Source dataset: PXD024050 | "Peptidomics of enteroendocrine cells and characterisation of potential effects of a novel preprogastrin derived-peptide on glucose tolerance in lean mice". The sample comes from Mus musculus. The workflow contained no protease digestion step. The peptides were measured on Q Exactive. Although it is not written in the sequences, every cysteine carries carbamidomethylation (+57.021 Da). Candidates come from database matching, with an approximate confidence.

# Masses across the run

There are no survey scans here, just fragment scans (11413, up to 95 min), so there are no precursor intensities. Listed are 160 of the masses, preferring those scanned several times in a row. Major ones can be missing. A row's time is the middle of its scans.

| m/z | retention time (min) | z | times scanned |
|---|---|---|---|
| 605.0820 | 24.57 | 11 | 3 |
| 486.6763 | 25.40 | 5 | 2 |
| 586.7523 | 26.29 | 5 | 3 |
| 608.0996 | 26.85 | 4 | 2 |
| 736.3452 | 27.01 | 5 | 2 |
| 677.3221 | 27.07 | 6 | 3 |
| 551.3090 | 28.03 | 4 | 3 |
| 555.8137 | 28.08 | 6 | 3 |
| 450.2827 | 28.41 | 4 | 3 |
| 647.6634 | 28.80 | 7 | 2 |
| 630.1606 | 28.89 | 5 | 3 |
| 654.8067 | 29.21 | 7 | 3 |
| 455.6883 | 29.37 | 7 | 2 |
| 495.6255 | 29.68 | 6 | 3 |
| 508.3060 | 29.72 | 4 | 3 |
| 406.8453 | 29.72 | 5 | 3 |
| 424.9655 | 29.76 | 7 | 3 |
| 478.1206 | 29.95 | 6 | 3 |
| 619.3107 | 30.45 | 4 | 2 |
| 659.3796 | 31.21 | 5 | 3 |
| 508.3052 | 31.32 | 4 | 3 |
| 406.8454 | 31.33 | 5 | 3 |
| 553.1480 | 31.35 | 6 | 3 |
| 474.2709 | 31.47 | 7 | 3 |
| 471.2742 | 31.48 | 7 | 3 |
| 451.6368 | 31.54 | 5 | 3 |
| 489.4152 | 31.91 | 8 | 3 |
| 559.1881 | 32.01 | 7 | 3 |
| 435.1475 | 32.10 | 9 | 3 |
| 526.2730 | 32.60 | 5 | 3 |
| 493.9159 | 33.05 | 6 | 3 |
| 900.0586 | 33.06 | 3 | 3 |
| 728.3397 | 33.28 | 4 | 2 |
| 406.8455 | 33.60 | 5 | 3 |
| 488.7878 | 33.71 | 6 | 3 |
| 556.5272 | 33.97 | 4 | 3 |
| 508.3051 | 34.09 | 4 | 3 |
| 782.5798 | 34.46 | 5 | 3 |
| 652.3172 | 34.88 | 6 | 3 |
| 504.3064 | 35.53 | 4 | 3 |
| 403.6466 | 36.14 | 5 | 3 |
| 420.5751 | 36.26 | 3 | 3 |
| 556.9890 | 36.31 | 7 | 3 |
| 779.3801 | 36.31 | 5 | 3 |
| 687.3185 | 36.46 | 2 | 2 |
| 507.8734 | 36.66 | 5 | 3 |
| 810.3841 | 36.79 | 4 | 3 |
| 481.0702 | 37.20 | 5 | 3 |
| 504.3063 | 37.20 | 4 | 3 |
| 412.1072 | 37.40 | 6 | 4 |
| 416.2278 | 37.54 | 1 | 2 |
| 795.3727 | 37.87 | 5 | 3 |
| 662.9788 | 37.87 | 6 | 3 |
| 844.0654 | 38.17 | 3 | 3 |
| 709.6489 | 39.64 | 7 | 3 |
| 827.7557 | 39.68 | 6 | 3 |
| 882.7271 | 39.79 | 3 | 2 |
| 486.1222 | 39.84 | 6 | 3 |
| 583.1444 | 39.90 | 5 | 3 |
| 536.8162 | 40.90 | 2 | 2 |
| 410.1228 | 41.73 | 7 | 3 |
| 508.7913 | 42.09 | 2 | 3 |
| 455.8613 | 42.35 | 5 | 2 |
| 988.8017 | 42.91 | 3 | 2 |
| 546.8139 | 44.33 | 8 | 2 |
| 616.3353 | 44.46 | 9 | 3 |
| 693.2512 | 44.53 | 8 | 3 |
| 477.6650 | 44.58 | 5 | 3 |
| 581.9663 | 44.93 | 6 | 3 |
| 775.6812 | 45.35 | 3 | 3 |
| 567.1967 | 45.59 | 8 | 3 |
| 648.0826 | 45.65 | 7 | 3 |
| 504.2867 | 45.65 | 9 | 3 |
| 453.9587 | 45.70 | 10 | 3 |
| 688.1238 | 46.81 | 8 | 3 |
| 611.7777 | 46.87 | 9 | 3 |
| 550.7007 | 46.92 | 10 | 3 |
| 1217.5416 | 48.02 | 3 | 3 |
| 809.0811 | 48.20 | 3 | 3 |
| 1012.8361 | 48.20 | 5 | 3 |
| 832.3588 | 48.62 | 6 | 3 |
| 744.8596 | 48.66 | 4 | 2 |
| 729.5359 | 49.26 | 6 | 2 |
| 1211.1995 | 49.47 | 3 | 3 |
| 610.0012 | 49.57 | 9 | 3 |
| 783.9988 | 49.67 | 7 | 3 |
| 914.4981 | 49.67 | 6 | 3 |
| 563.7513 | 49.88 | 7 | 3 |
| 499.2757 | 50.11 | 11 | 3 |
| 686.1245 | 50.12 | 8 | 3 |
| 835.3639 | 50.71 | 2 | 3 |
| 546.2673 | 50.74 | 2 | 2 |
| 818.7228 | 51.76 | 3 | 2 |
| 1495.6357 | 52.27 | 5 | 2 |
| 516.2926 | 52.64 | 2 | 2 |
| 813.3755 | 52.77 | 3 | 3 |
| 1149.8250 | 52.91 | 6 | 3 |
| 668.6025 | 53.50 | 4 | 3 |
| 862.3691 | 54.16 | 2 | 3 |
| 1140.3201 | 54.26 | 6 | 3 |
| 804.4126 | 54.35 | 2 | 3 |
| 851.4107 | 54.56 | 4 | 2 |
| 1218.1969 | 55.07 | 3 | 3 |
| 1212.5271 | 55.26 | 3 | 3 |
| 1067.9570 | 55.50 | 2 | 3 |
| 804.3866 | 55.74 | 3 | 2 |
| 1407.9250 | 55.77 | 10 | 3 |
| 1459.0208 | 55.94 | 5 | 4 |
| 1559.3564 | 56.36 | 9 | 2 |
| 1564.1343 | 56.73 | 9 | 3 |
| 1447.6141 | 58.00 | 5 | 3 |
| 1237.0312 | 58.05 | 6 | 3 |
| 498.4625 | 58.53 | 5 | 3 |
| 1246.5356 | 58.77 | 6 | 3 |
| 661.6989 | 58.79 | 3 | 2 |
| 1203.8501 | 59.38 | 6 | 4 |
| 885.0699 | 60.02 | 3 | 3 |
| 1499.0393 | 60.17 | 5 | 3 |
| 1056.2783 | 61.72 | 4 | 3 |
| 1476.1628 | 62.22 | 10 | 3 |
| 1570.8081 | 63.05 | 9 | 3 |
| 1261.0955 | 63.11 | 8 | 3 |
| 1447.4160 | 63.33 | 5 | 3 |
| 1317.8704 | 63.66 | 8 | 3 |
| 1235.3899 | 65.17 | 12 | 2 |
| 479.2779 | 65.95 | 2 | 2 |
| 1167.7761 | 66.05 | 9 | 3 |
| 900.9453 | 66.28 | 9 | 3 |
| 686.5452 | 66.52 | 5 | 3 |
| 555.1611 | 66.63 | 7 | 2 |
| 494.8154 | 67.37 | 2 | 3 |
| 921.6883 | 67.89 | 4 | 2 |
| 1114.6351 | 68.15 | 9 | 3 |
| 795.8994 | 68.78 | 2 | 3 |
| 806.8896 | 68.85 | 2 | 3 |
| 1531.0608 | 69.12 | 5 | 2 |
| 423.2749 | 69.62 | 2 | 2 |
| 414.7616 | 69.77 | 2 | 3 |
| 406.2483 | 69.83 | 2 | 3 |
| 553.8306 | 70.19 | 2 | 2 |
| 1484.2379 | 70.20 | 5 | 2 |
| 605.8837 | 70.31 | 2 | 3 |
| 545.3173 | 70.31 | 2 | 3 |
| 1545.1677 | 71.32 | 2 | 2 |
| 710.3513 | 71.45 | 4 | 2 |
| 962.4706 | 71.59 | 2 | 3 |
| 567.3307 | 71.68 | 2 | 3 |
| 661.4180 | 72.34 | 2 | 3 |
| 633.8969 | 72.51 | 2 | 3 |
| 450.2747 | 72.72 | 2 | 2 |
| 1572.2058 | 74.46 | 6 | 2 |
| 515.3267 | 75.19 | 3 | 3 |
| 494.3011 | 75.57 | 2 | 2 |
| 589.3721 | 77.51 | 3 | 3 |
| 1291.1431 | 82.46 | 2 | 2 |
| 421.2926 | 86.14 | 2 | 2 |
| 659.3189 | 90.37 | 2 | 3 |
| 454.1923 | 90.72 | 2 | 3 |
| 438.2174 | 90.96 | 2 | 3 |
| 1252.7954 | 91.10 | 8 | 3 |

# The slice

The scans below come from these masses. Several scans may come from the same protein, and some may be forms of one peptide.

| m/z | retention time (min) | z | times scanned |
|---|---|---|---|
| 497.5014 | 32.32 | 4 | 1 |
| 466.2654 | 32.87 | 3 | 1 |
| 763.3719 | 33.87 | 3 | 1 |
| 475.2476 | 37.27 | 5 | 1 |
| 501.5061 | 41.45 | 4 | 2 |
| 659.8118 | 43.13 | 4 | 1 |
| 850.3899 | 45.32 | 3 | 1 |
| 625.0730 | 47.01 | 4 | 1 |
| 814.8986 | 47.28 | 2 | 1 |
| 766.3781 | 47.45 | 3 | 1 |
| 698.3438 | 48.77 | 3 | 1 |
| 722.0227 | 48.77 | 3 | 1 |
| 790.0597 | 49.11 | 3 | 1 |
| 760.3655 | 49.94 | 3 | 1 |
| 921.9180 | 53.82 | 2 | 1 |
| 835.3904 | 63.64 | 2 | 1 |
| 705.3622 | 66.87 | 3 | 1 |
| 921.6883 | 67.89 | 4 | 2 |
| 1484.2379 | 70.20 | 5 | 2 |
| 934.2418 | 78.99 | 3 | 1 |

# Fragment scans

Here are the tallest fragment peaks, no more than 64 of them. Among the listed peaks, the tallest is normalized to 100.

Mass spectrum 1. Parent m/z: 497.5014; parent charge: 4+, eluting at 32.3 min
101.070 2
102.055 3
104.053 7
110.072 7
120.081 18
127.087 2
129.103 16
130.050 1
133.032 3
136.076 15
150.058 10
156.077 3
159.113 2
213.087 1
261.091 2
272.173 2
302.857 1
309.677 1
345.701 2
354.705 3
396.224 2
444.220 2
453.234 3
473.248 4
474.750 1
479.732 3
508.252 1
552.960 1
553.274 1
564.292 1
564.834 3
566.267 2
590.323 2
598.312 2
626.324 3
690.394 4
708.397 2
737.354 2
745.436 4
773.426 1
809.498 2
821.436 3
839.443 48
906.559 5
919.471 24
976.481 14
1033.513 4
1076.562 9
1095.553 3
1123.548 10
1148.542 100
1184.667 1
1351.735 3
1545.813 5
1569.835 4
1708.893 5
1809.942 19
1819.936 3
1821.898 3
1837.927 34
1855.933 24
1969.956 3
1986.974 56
First choice: FARRSVSDNDIRKYEM 0.99
Labelled peaks: y1 +M = 150.058 | y6 = 839.443 | b5 2+ = 309.677 | b8 +VSD = 919.471 | b9 +N = 1033.513 | b10 +D = 1148.542 | b12 3+ +IR = 473.248 | b13 +K = 1545.813 | b14 +Y = 1708.893 | b15 +E = 1837.927 | y2-H2O = 261.091 | y6-H2O = 821.436 | y15-H2O = 1821.898 | b9-H2O 2+ = 508.252 | b10-NH3 2+ = 566.267 | b15-H2O = 1819.936 | a15 = 1809.942 | parent = 1986.974 | immonium E = 102.055 | immonium M = 104.053 | immonium F = 120.081 | immonium Y = 136.076

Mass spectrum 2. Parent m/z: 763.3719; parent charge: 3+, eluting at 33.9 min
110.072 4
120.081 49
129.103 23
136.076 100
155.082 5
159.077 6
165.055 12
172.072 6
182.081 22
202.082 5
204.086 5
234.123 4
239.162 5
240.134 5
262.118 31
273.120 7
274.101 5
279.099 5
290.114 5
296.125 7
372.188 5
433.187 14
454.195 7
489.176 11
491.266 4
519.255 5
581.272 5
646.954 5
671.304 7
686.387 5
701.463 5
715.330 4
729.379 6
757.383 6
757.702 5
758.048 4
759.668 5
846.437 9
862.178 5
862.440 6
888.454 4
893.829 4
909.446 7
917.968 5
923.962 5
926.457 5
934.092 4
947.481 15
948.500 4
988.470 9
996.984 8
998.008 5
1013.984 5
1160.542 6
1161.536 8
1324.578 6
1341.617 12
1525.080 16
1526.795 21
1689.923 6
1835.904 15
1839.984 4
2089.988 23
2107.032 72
First choice: FNSAVQKATPGAQRYSQTGNY 0.90
Labelled peaks: y1 +Y = 182.081 | y2 +N = 296.125 | y4 +TG = 454.195 | y12 = 1341.617 | y12 2+ = 671.304 | y19 2+ = 1013.984 | b2 +FN = 262.118 | b5 +SAV = 519.255 | b8 +QKA = 846.437 | b9 +T = 947.481 | b17 2+ = 917.968 | b19 2+ +TG = 996.984 | b20 +N = 2107.032 | y2-NH3 = 279.099 | y12-NH3 = 1324.578 | y17-NH3 2+ = 926.457 | b17-NH3 2+ = 909.446 | b19-NH3 2+ = 988.470 | b20-NH3 = 2089.988 | a2 = 234.123 | parent-H2O 3+ = 757.383 | parent-NH3 3+ = 757.702 | internal PG = 155.082 | internal SA = 159.077 | internal GN = 172.072 | internal NS = 202.082 | internal NSA = 273.120 | internal NSAV = 372.188 | immonium F = 120.081 | immonium Y = 136.076

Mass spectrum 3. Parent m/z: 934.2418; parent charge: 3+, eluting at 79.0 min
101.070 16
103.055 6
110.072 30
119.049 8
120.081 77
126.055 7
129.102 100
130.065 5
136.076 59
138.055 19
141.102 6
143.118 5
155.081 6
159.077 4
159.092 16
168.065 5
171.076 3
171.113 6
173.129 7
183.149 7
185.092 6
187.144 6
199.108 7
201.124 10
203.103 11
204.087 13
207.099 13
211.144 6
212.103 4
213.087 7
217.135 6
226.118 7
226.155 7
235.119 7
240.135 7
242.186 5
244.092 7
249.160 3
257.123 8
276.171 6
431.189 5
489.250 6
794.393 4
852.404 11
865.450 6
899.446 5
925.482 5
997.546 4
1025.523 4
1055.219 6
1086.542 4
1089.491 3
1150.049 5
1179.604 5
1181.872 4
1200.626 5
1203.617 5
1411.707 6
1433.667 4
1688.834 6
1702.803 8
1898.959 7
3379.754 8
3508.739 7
First choice: unassigned

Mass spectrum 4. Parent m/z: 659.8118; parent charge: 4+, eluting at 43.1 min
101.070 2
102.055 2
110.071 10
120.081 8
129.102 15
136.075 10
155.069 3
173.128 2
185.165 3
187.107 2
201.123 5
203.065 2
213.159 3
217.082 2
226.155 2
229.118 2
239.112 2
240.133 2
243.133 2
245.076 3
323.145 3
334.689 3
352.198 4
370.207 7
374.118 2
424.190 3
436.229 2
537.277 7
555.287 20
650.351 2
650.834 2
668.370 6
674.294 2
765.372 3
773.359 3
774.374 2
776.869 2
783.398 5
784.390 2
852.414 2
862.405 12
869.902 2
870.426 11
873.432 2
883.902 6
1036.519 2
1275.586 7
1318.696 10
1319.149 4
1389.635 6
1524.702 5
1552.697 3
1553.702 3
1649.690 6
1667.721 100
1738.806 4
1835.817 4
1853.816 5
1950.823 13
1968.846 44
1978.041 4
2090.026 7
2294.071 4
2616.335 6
First choice: DEEKTAVIDHHNYDVSDLGQHTL 0.99
Labelled peaks: y3 +HTL = 370.207 | y5 +GQ = 555.287 | y6 +L = 668.370 | y6 2+ = 334.689 | y7 +D = 783.398 | y8 +S = 870.426 | b2 +DE = 245.076 | b3 +E = 374.118 | b6 +KTA = 674.294 | b7 +V = 773.359 | b11 = 1275.586 | b12 +N = 1389.635 | b13 +Y = 1552.697 | b14 +D = 1667.721 | b15 2+ +V = 883.902 | b16 +S = 1853.816 | b17 +D = 1968.846 | y3-H2O = 352.198 | y5-H2O = 537.277 | y6-H2O = 650.351 | y8-H2O = 852.414 | b16-H2O = 1835.817 | b17-H2O = 1950.823 | a2 = 217.082 | a13 = 1524.702 | internal VI-CO = 185.165 | internal VS = 187.107 | internal ID-CO = 201.123 | internal SD = 203.065 | internal VI = 213.159 | internal ID = 229.118 | internal HT = 239.112 | internal GQH = 323.145 | internal GQHT = 424.190 | internal LGQH = 436.229 | immonium Q = 101.070 | immonium E = 102.055 | immonium H = 110.071 | immonium Y = 136.075 | b13 isotope = 1553.702

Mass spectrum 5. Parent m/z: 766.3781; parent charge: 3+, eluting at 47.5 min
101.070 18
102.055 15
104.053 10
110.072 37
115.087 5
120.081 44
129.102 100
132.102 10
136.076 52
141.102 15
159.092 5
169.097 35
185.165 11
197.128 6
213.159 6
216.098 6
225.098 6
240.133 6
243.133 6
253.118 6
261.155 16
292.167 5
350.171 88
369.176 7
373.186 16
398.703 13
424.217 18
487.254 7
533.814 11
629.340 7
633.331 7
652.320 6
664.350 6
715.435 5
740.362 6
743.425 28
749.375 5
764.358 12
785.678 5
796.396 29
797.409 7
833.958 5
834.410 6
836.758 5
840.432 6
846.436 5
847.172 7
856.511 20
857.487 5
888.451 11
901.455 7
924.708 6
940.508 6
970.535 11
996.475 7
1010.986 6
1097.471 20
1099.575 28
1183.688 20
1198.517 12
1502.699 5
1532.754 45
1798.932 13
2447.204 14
First choice: IVRTCLLNETGDEPFQYKN 0.99
Labelled peaks: y2 +KN = 261.155 | y3 +Y = 424.217 | y5 2+ +FQ = 350.171 | y6 +P = 796.396 | y6 2+ = 398.703 | y9 +GDE = 1097.471 | y10 +T = 1198.517 | y14 2+ = 834.410 | b2 +IV = 213.159 | b6 = 743.425 | b7 +L = 856.511 | b8 +N = 970.535 | b9 +E = 1099.575 | b11 2+ +TG = 629.340 | a2 = 185.165 | internal YK = 292.167 | internal PFQ = 373.186 | immonium Q = 101.070 | immonium E = 102.055 | immonium F = 120.081 | immonium Y = 136.076

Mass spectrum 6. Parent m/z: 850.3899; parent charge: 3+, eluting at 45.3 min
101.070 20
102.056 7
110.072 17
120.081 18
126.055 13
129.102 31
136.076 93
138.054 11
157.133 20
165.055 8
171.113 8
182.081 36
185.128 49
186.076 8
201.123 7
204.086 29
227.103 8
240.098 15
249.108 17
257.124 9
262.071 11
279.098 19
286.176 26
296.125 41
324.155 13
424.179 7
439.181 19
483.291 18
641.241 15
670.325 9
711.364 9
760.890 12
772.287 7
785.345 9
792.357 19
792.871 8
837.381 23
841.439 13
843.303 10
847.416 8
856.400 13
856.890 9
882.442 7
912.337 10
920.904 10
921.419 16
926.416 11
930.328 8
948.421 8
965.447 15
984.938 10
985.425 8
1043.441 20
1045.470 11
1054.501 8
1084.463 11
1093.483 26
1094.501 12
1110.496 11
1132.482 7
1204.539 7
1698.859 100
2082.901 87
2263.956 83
First choice: IATPPEDSDMASLQQQRQEQNY 0.90
Labelled peaks: y1 +Y = 182.081 | y2 +N = 296.125 | y3 +Q = 424.179 | y6 +RQE = 837.381 | y7 +Q = 965.447 | y8 +Q = 1093.483 | y19 = 2263.956 | y19 2+ = 1132.482 | b2 +IA = 185.128 | b3 +T = 286.176 | b9 = 926.416 | y2-NH3 = 279.098 | y7-NH3 = 948.421 | y9-NH3 = 1204.539 | b11-H2O = 1110.496 | b19-H2O 2+ = 1054.501 | a2 = 157.133 | internal PPE = 324.155 | internal PPED = 439.181 | internal PPEDSD = 641.241 | immonium Q = 101.070 | immonium E = 102.056 | immonium Y = 136.076

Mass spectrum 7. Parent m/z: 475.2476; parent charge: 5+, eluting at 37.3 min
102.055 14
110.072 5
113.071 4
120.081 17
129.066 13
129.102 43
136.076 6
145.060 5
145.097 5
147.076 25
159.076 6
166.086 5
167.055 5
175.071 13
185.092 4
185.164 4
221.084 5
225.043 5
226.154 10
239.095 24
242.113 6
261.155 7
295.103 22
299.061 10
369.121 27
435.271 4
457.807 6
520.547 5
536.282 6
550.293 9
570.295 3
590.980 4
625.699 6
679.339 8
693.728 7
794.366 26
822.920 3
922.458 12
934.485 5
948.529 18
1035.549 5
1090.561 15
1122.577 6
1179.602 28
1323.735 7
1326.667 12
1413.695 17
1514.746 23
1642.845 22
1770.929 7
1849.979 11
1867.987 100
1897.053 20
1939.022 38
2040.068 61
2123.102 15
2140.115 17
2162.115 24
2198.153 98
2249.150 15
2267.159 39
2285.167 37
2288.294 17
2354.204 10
First choice: SSGTTAPKKTSFGSLKDEDRIF 0.99
Labelled peaks: y1 +F = 166.086 | y3 +RI = 435.271 | y4 +D = 550.293 | y5 +E = 679.339 | y6 +D = 794.366 | y7 +K = 922.458 | y8 +L = 1035.549 | y9 +S = 1122.577 | y10 +G = 1179.602 | y11 +F = 1326.667 | y12 +S = 1413.695 | y13 +T = 1514.746 | y14 +K = 1642.845 | y15 +K = 1770.929 | y15 3+ = 590.980 | y16 +P = 1867.987 | y16 2+ = 934.485 | y17 +A = 1939.022 | y18 +T = 2040.068 | y20 +GT = 2198.153 | y21 +S = 2285.167 | b2 +SS = 175.071 | y16-H2O = 1849.979 | y19-H2O = 2123.102 | y20-H2O 2+ = 1090.561 | y21-H2O = 2267.159 | a2 = 147.076 | internal SG = 145.060 | internal GT = 159.076 | internal PK = 226.154 | immonium E = 102.055 | immonium F = 120.081

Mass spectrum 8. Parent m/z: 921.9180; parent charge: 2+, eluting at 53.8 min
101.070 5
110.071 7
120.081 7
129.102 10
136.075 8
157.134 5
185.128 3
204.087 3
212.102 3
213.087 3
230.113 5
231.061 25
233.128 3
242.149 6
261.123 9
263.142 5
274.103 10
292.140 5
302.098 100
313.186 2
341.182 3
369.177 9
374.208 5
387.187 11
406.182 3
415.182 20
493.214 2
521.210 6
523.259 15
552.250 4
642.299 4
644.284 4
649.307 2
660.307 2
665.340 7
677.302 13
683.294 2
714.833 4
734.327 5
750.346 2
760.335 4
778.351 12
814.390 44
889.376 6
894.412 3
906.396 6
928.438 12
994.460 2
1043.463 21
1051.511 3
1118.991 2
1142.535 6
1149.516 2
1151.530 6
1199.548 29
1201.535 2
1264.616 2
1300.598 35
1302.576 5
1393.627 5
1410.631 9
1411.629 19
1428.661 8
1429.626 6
First choice: DDAIQTGVDNPGHPYIM 0.99
Labelled peaks: y2 +IM = 263.142 | y4 +PY = 523.259 | y7 +PGH = 814.390 | y8 +N = 928.438 | y9 +D = 1043.463 | y10 +V = 1142.535 | y11 +G = 1199.548 | y12 +T = 1300.598 | y13 +Q = 1428.661 | y13 2+ = 714.833 | b2 +DD = 231.061 | b3 +A = 302.098 | b4 +I = 415.182 | b6 +QT = 644.284 | y13-H2O = 1410.631 | y13-NH3 = 1411.629 | b7-H2O = 683.294 | b13-H2O = 1302.576 | a3 = 274.103 | a4 = 387.187 | internal AI-CO = 157.134 | internal AI = 185.128 | internal NP = 212.102 | internal QT = 230.113 | internal PY-CO = 233.128 | internal IQ = 242.149 | internal PY = 261.123 | internal PGH = 292.140 | internal AIQ = 313.186 | internal PYI = 374.208 | internal NPGH = 406.182 | internal PGHPYI = 665.340 | immonium Q = 101.070 | immonium H = 110.071 | immonium Y = 136.075

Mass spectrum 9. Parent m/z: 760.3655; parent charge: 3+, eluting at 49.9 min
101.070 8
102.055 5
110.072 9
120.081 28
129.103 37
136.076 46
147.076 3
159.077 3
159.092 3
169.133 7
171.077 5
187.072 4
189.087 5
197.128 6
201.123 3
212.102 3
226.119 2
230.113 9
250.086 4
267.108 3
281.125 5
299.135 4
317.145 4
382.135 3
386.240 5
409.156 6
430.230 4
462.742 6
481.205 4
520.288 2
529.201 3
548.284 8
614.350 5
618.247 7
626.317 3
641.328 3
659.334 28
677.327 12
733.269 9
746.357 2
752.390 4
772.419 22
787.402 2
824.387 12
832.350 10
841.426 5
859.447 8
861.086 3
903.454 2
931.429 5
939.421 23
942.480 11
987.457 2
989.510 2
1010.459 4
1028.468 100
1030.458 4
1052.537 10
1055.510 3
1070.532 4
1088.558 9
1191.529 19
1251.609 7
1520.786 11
First choice: SAKVSDAISTQYPVVDHEFDA 0.99
Labelled peaks: y5 = 618.247 | y6 +D = 733.269 | y7 +V = 832.350 | y8 +V = 931.429 | y9 +P = 1028.468 | y10 +Y = 1191.529 | b2 +SA = 159.077 | b4 +KV = 386.240 | b7 +SDA = 659.334 | b8 +I = 772.419 | b9 +S = 859.447 | b9 2+ = 430.230 | b11 +TQ = 1088.558 | b12 +Y = 1251.609 | b12 2+ = 626.317 | y2-H2O = 187.072 | y9-H2O = 1010.459 | b7-H2O = 641.328 | b9-H2O = 841.426 | b10-H2O = 942.480 | b11-H2O = 1070.532 | internal PV-CO = 169.133 | internal ST-H2O = 171.077 | internal ST = 189.087 | internal PV = 197.128 | internal IS = 201.123 | internal TQ-H2O = 212.102 | internal TQ = 230.113 | internal HE = 267.108 | internal STQ-H2O = 299.135 | internal STQ = 317.145 | internal DHE = 382.135 | internal VDHE = 481.205 | internal DHEF = 529.201 | internal PVVDH = 548.284 | internal PVVDHE = 677.327 | immonium Q = 101.070 | immonium E = 102.055 | immonium H = 110.072 | immonium F = 120.081 | immonium Y = 136.076

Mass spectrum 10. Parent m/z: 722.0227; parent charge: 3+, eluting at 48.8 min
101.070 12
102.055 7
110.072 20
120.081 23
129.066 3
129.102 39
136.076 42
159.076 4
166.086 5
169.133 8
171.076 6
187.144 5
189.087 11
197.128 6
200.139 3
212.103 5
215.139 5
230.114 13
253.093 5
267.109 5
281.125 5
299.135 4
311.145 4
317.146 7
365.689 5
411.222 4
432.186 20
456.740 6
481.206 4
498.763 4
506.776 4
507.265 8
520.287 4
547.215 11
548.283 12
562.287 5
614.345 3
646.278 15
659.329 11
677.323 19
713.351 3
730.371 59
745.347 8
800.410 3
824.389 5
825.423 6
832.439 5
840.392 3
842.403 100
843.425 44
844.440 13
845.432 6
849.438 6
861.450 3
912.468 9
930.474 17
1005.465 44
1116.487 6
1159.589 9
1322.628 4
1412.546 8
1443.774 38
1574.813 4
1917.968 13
First choice: ASAKVSDAISTQYPVVDHEF 0.99
Labelled peaks: y1 +F = 166.086 | y3 +HE = 432.186 | y4 +D = 547.215 | y5 +V = 646.278 | y6 +V = 745.347 | y7 +P = 842.403 | y8 +Y = 1005.465 | b2 +AS = 159.076 | b3 +A = 230.114 | b7 = 659.329 | b8 +A = 730.371 | b8 2+ = 365.689 | b10 +IS = 930.474 | b12 +TQ = 1159.589 | y7-H2O = 824.389 | y9-NH3 = 1116.487 | b3-H2O = 212.103 | b8-NH3 = 713.351 | b10-H2O = 912.468 | b10-H2O 2+ = 456.740 | b11-H2O 2+ = 507.265 | b16-H2O 2+ = 800.410 | internal PV-CO = 169.133 | internal ST-H2O = 171.076 | internal ST = 189.087 | internal PV = 197.128 | internal AK = 200.139 | internal DH = 253.093 | internal HE = 267.109 | internal STQ-H2O = 299.135 | internal STQ = 317.146 | internal PVVD = 411.222 | internal VDHE = 481.206 | internal PVVDH = 548.283 | internal PVVDHE = 677.323 | immonium Q = 101.070 | immonium E = 102.055 | immonium H = 110.072 | immonium F = 120.081 | immonium Y = 136.076

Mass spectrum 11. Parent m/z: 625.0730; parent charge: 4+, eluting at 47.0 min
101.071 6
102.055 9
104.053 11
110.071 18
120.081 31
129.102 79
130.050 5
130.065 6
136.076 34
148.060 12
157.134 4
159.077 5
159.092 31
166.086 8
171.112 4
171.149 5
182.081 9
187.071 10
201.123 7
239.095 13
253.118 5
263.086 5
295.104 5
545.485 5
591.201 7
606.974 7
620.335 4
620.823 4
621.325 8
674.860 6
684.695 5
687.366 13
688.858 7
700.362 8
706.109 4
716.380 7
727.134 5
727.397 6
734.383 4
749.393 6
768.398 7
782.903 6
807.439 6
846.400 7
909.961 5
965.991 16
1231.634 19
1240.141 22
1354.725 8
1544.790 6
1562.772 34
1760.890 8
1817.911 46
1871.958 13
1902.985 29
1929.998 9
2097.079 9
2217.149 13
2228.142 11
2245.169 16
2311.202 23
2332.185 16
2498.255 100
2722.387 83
First choice: GEMKTSGLRGRGGAGFPTGLKWSF 0.90
Labelled peaks: y1 +F = 166.086 | y2 +S = 253.118 | y20 3+ = 684.695 | y21 3+ +K = 727.397 | y22 +M = 2311.202 | b2 +GE = 187.071 | b16 = 1562.772 | b18 +PT = 1760.890 | b19 +G = 1817.911 | b20 2+ +L = 965.991 | b22 +KW = 2245.169 | b23 +S = 2332.185 | b16-H2O = 1544.790 | b22-NH3 = 2228.142 | a2 = 159.077 | parent-NH3 4+ = 620.823 | immonium E = 102.055 | immonium M = 104.053 | immonium F = 120.081 | immonium W = 159.092

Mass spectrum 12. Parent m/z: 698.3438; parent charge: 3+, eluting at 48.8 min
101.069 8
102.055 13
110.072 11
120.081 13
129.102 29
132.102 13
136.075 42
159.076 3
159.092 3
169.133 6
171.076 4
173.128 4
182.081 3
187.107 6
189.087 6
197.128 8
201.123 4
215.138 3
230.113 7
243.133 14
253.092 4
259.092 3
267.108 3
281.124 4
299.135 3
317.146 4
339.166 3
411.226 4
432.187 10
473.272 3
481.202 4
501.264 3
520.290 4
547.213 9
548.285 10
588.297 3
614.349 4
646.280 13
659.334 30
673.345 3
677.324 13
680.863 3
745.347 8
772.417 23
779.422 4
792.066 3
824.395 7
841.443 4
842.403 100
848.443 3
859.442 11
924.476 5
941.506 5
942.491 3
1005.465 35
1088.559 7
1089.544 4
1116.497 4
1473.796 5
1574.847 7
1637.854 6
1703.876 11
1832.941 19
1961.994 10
Against scan 10, this peptide measures about 71.04 Da lighter. Recurring here: that scan's y3, y4, y5, y6, y7 and y8. Moved by the same mass: scan 10's b3 to 159.076 (b2 here), b7 to 588.297 (b6 here), b8 to 659.334 (b7 here), b10 to 859.442 (b9 here), b12 to 1088.559 (b11 here).
First choice: SAKVSDAISTQYPVVDHEF 0.99
Labelled peaks: y3 +HEF = 432.187 | y4 +D = 547.213 | y5 +V = 646.280 | y6 +V = 745.347 | y7 +P = 842.403 | y8 +Y = 1005.465 | b2 +SA = 159.076 | b5 +KVS = 473.272 | b6 +D = 588.297 | b7 +A = 659.334 | b8 +I = 772.417 | b9 +S = 859.442 | b11 +TQ = 1088.559 | y7-H2O = 824.395 | y9-NH3 = 1116.497 | b9-H2O = 841.443 | b10-H2O = 942.491 | internal PV-CO = 169.133 | internal ST-H2O = 171.076 | internal IS-CO = 173.128 | internal VS = 187.107 | internal ST = 189.087 | internal PV = 197.128 | internal IS = 201.123 | internal TQ = 230.113 | internal DH = 253.092 | internal HE = 267.108 | internal STQ-H2O = 299.135 | internal STQ = 317.146 | internal PVVD = 411.226 | internal VDHE = 481.202 | internal PVVDH = 548.285 | internal PVVDHE = 677.324 | immonium Q = 101.069 | immonium E = 102.055 | immonium H = 110.072 | immonium F = 120.081 | immonium Y = 136.075

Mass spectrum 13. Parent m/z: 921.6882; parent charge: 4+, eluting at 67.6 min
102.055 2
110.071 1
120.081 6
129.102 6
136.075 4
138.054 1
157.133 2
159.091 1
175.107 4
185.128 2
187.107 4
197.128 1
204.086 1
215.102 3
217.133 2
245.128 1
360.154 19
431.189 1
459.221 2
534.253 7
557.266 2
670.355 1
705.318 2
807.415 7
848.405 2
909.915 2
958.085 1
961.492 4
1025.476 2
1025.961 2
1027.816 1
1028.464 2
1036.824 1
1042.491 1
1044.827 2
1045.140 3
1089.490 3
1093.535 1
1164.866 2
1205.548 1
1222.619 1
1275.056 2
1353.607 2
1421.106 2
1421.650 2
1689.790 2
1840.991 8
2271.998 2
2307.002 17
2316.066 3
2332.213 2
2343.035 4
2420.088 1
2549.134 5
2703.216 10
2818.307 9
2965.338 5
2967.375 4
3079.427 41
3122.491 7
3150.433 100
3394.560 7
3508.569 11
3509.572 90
First choice: unidentified

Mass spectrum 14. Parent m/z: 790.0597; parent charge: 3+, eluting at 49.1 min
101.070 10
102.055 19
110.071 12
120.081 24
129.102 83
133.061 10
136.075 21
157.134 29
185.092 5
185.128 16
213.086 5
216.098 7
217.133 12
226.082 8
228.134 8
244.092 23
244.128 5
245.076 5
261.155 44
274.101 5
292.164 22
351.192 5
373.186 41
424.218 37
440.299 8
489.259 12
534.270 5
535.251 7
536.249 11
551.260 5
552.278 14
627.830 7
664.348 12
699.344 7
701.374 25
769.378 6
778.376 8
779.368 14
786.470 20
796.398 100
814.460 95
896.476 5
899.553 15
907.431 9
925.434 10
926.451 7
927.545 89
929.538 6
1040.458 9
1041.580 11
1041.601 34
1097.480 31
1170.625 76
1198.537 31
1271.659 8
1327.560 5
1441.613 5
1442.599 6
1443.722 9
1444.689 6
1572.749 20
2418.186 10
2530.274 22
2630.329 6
Against scan 5, the neutral mass is about 71.04 Da heavier. Recurring here: scan 5's y2, y3, y6, y9 and y10. Shifted by that mass: that scan's b6 to 814.460 (b7 here), b7 to 927.545 (b8 here), b8 to 1041.580 (b9 here), b9 to 1170.625 (b10 here).
First choice: AIVRTCLLNETGDEPFQYKN 0.99
Labelled peaks: y1 +N = 133.061 | y2 +K = 261.155 | y3 +Y = 424.218 | y4 +Q = 552.278 | y5 +F = 699.344 | y6 +P = 796.398 | y7 +E = 925.434 | y8 +D = 1040.458 | y9 +G = 1097.480 | y10 +T = 1198.537 | y11 +E = 1327.560 | y12 +N = 1441.613 | b2 +AI = 185.128 | b4 +VR = 440.299 | b6 +TC = 701.374 | b6 2+ = 351.192 | b7 +L = 814.460 | b8 +L = 927.545 | b9 +N = 1041.580 | b10 +E = 1170.625 | b11 +T = 1271.659 | b13 +GD = 1443.722 | b14 +E = 1572.749 | y2-NH3 = 244.128 | y4-NH3 = 535.251 | y6-NH3 = 779.368 | y7-H2O = 907.431 | b11-NH3 2+ = 627.830 | b14-NH3 2+ = 778.376 | a2 = 157.134 | a8 = 899.553 | internal NE-CO = 216.098 | internal NE-H2O = 226.082 | internal LN = 228.134 | internal NE = 244.092 | internal DE = 245.076 | internal TGD = 274.101 | internal YK = 292.164 | internal PFQ = 373.186 | internal PFQY = 536.249 | internal PFQYK = 664.348 | immonium Q = 101.070 | immonium E = 102.055 | immonium F = 120.081 | immonium Y = 136.075

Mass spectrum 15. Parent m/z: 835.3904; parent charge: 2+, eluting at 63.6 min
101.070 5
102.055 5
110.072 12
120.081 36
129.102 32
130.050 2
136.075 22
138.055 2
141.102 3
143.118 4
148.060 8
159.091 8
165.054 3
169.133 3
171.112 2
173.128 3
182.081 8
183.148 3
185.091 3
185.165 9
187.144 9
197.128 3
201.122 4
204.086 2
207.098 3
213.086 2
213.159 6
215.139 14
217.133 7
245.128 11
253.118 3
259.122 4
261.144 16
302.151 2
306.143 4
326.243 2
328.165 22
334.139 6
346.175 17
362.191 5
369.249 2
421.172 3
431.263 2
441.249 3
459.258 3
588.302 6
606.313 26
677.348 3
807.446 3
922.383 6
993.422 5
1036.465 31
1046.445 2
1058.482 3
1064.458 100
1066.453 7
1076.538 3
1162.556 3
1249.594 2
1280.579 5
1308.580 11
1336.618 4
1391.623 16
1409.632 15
First choice: (ac)-SGFSSEERAAPFTLE 0.99
Labelled peaks: y1 +E = 148.060 | y2 +L = 261.144 | y3 +T = 362.191 | y5 +PF = 606.313 | y6 +A = 677.348 | y10 = 1162.556 | y11 +S = 1249.594 | y12 +S = 1336.618 | b1 +(ac)-S = 130.050 | b3 +GF = 334.139 | b4 +S = 421.172 | b8 = 922.383 | b9 +A = 993.422 | b10 +A = 1064.458 | b12 +PF = 1308.580 | b13 +T = 1409.632 | y5-H2O = 588.302 | b10-H2O = 1046.445 | b13-H2O = 1391.623 | a1 = 102.055 | a3 = 306.143 | a10 = 1036.465 | a12 = 1280.579 | internal TL-CO = 187.144 | internal TL-H2O = 197.128 | internal TL = 215.139 | internal PF-CO = 217.133 | internal PF = 245.128 | internal PFT-H2O = 328.165 | internal PFT = 346.175 | internal PFTL = 459.258 | immonium F = 120.081

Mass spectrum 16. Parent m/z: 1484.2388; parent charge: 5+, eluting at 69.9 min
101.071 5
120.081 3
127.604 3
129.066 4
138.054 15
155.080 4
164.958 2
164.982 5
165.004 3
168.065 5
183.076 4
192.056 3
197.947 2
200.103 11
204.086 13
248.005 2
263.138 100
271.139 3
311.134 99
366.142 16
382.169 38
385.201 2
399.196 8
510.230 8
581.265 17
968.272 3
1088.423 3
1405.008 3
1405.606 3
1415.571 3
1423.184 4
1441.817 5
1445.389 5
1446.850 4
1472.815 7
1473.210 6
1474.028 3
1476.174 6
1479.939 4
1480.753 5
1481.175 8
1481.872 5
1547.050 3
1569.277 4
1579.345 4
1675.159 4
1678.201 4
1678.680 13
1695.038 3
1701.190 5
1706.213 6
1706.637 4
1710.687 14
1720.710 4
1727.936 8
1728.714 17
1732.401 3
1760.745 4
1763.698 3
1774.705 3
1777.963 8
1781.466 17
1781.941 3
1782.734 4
First choice: no peptide assigned

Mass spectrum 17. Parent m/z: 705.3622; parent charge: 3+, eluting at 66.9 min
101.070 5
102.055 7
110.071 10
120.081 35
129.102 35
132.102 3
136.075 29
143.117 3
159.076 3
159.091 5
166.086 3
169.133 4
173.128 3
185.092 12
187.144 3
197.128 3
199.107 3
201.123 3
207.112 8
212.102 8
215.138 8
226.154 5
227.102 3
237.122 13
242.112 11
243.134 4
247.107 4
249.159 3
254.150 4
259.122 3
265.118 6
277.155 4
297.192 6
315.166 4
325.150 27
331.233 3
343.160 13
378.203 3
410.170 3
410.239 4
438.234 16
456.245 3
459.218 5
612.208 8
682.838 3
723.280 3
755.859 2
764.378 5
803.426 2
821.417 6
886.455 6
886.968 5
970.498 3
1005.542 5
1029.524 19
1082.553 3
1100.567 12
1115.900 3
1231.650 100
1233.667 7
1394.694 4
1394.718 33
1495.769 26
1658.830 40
First choice: (ac)-AAGTLYTYPENWRAFKAL 0.99
Labelled peaks: y1 +L = 132.102 | y3 +KA = 331.233 | y10 = 1231.650 | y11 +Y = 1394.718 | y12 +T = 1495.769 | y13 +Y = 1658.830 | y14 2+ +L = 886.455 | b2 +(ac)-AA = 185.092 | b3 +G = 242.112 | b4 +T = 343.160 | b5 +L = 456.245 | b4-H2O = 325.150 | b5-H2O = 438.234 | a4 = 315.166 | internal GT = 159.076 | internal TL-CO = 187.144 | internal TL-H2O = 197.128 | internal PE-CO = 199.107 | internal TL = 215.138 | internal PE = 227.102 | internal YT-CO = 237.122 | internal YT-H2O = 247.107 | internal LY-CO = 249.159 | internal YT = 265.118 | internal LY = 277.155 | internal TLY = 378.203 | immonium E = 102.055 | immonium F = 120.081 | immonium Y = 136.075 | immonium W = 159.091

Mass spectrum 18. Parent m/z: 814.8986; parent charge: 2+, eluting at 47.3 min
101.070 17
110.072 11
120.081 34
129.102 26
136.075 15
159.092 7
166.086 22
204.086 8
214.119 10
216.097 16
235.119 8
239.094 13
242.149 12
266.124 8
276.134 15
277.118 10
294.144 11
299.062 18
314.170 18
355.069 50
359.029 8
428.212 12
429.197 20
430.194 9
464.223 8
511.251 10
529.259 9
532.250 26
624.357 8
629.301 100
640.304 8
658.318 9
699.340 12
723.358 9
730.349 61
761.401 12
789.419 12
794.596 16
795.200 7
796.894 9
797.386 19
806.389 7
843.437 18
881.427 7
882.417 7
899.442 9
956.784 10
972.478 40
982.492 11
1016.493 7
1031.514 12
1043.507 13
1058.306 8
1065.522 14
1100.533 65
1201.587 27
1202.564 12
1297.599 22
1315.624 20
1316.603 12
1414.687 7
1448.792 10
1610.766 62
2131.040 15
First choice: VDVNTGAELTPHQTF 0.85; VDVNTGAELTPHTQF 0.15
These differ by one swap of neighbours.
Labelled peaks, taking the likeliest candidate: y1 +F = 166.086 | y4 +HQT = 532.250 | y5 +P = 629.301 | y6 +T = 730.349 | y7 +L = 843.437 | y8 +E = 972.478 | y9 +A = 1043.507 | y10 +G = 1100.533 | y11 +T = 1201.587 | y12 +N = 1315.624 | y12 2+ = 658.318 | y13 +V = 1414.687 | b3 +VDV = 314.170 | b4 +N = 428.212 | b5 +T = 529.259 | b9 = 899.442 | y13-NH3 2+ = 699.340 | b5-H2O = 511.251 | b9-H2O = 881.427 | b9-NH3 = 882.417 | b14-H2O 2+ = 723.358 | parent-NH3 2+ = 806.389 | internal VN = 214.119 | internal NT = 216.097 | internal PH = 235.119 | internal HQ = 266.124 | internal DVNT = 430.194 | internal TPHQ = 464.223 | immonium Q = 101.070 | immonium H = 110.072 | immonium F = 120.081

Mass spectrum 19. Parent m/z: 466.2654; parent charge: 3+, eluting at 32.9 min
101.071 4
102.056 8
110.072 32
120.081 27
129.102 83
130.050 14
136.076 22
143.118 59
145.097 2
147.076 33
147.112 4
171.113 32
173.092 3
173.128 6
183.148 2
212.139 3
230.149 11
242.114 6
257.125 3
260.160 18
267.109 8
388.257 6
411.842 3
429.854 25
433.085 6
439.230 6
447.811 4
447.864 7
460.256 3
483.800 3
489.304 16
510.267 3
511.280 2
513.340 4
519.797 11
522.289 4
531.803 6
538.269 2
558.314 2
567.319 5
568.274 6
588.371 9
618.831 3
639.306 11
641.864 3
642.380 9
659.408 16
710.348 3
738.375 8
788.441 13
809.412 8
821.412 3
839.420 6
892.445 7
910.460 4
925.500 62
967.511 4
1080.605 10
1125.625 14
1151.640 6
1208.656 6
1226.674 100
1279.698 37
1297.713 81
First choice: VATSIHEAVTKIQ 0.99
Labelled peaks: y1 +Q = 147.076 | y2 +I = 260.160 | y3 +K = 388.257 | y4 +T = 489.304 | y5 +V = 588.371 | y6 +A = 659.408 | y7 +E = 788.441 | y8 +H = 925.500 | y9 2+ +I = 519.797 | y10 +S = 1125.625 | y11 +T = 1226.674 | y12 +A = 1297.713 | b2 +VA = 171.113 | b7 = 738.375 | b8 +A = 809.412 | y1-NH3 = 130.050 | y6-NH3 = 642.380 | y9-NH3 2+ = 511.280 | y11-H2O = 1208.656 | y12-H2O = 1279.698 | a2 = 143.118 | parent-H2O 3+ = 460.256 | internal AT-CO = 145.097 | internal AT = 173.092 | internal TK-H2O = 212.139 | internal TK = 230.149 | internal HE = 267.109 | internal TSIH = 439.230 | immonium Q = 101.071 | immonium E = 102.056 | immonium H = 110.072

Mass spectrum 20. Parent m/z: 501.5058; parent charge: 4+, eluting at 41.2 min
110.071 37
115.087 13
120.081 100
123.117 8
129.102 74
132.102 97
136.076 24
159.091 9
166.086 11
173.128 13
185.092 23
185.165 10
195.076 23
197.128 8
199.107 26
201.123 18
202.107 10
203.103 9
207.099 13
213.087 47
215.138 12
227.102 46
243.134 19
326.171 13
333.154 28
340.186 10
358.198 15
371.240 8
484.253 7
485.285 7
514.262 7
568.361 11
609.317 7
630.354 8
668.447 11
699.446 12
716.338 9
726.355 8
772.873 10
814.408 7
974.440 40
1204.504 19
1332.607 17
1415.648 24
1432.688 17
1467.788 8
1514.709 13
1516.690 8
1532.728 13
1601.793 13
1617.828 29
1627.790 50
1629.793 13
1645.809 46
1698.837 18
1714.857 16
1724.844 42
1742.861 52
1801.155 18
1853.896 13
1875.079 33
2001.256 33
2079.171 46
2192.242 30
First choice: PDLSSHNNHMAKVLTPEL 0.99
Labelled peaks: y1 +L = 132.102 | y3 +PE = 358.198 | b2 +PD = 213.087 | b3 +L = 326.171 | b11 = 1204.504 | b12 +K = 1332.607 | b13 2+ +V = 716.338 | b14 2+ +L = 772.873 | b15 +T = 1645.809 | b16 +P = 1742.861 | y2-H2O = 243.134 | y3-H2O = 340.186 | b2-H2O = 195.076 | b15-H2O = 1627.790 | b15-H2O 2+ = 814.408 | b16-H2O = 1724.844 | b17-H2O = 1853.896 | a2 = 185.092 | a16 = 1714.857 | immonium H = 110.071

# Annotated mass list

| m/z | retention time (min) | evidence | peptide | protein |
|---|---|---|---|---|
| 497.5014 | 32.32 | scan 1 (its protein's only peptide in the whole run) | FARRSVSDNDIRKYEM | Vcp (rests on one peptide) |
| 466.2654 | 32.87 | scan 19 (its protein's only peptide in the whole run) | VATSIHEAVTKIQ | Got1 (rests on one peptide) |
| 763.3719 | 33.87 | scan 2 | FNSAVQKATPGAQRYSQTGNY | Ddost |
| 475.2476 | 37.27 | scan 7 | SSGTTAPKKTSFGSLKDEDRIF | Ndufv1 |
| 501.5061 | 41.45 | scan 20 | PDLSSHNNHMAKVLTPEL | Ckb |
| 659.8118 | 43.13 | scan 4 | DEEKTAVIDHHNYDVSDLGQHTL | Ddost |
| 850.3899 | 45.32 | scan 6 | IATPPEDSDMASLQQQRQEQNY | Plin3 |
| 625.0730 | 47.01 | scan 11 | GEMKTSGLRGRGGAGFPTGLKWSF | Ndufv1 |
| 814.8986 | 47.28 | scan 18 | VDVNTGAELTPHQTF | Rpn2 |
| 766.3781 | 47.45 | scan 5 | IVRTCLLNETGDEPFQYKN | Glul |
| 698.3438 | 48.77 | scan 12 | SAKVSDAISTQYPVVDHEF | Sdha |
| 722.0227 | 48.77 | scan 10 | ASAKVSDAISTQYPVVDHEF | Sdha |
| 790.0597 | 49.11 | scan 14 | AIVRTCLLNETGDEPFQYKN | Glul |
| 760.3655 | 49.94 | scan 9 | SAKVSDAISTQYPVVDHEFDA | Sdha |
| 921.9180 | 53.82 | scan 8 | DDAIQTGVDNPGHPYIM | Ckb |
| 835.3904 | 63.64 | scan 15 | (ac)-SGFSSEERAAPFTLE | Ppa1 |
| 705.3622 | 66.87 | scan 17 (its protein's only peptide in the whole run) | (ac)-AAGTLYTYPENWRAFKAL | Eef1g (rests on one peptide) |
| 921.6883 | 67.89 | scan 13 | no label | - |
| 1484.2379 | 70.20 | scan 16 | no label | - |
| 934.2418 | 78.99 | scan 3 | no label | - |

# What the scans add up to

- Scans 2 and 4: 2 peptides of Dolichyl-diphosphooligosaccharide--protein glycosyltransferase 48 kDa subunit (Ddost, O54734). These scans cover residues 135-157 and 254-274 of its 441 residues.
- Scans 5 and 14: 2 peptides of Glutamine synthetase (Glul, P15105). These scans cover residues 354-373 of its 373 residues.
- Scans 7 and 11: 2 peptides of NADH dehydrogenase [ubiquinone] flavoprotein 1, mitochondrial (Ndufv1, Q91YT0). These scans cover residues 21-42 and 78-101 of its 464 residues.
- Scans 8 and 20: 2 peptides of Creatine kinase B-type (Ckb, Q04447). These scans cover residues 21-38 and 54-70 of its 381 residues.
- Scans 9, 10 and 12: 3 peptides of Succinate dehydrogenase [ubiquinone] flavoprotein subunit, mitochondrial (Sdha, Q8K2B3). These scans cover residues 43-64 of its 664 residues.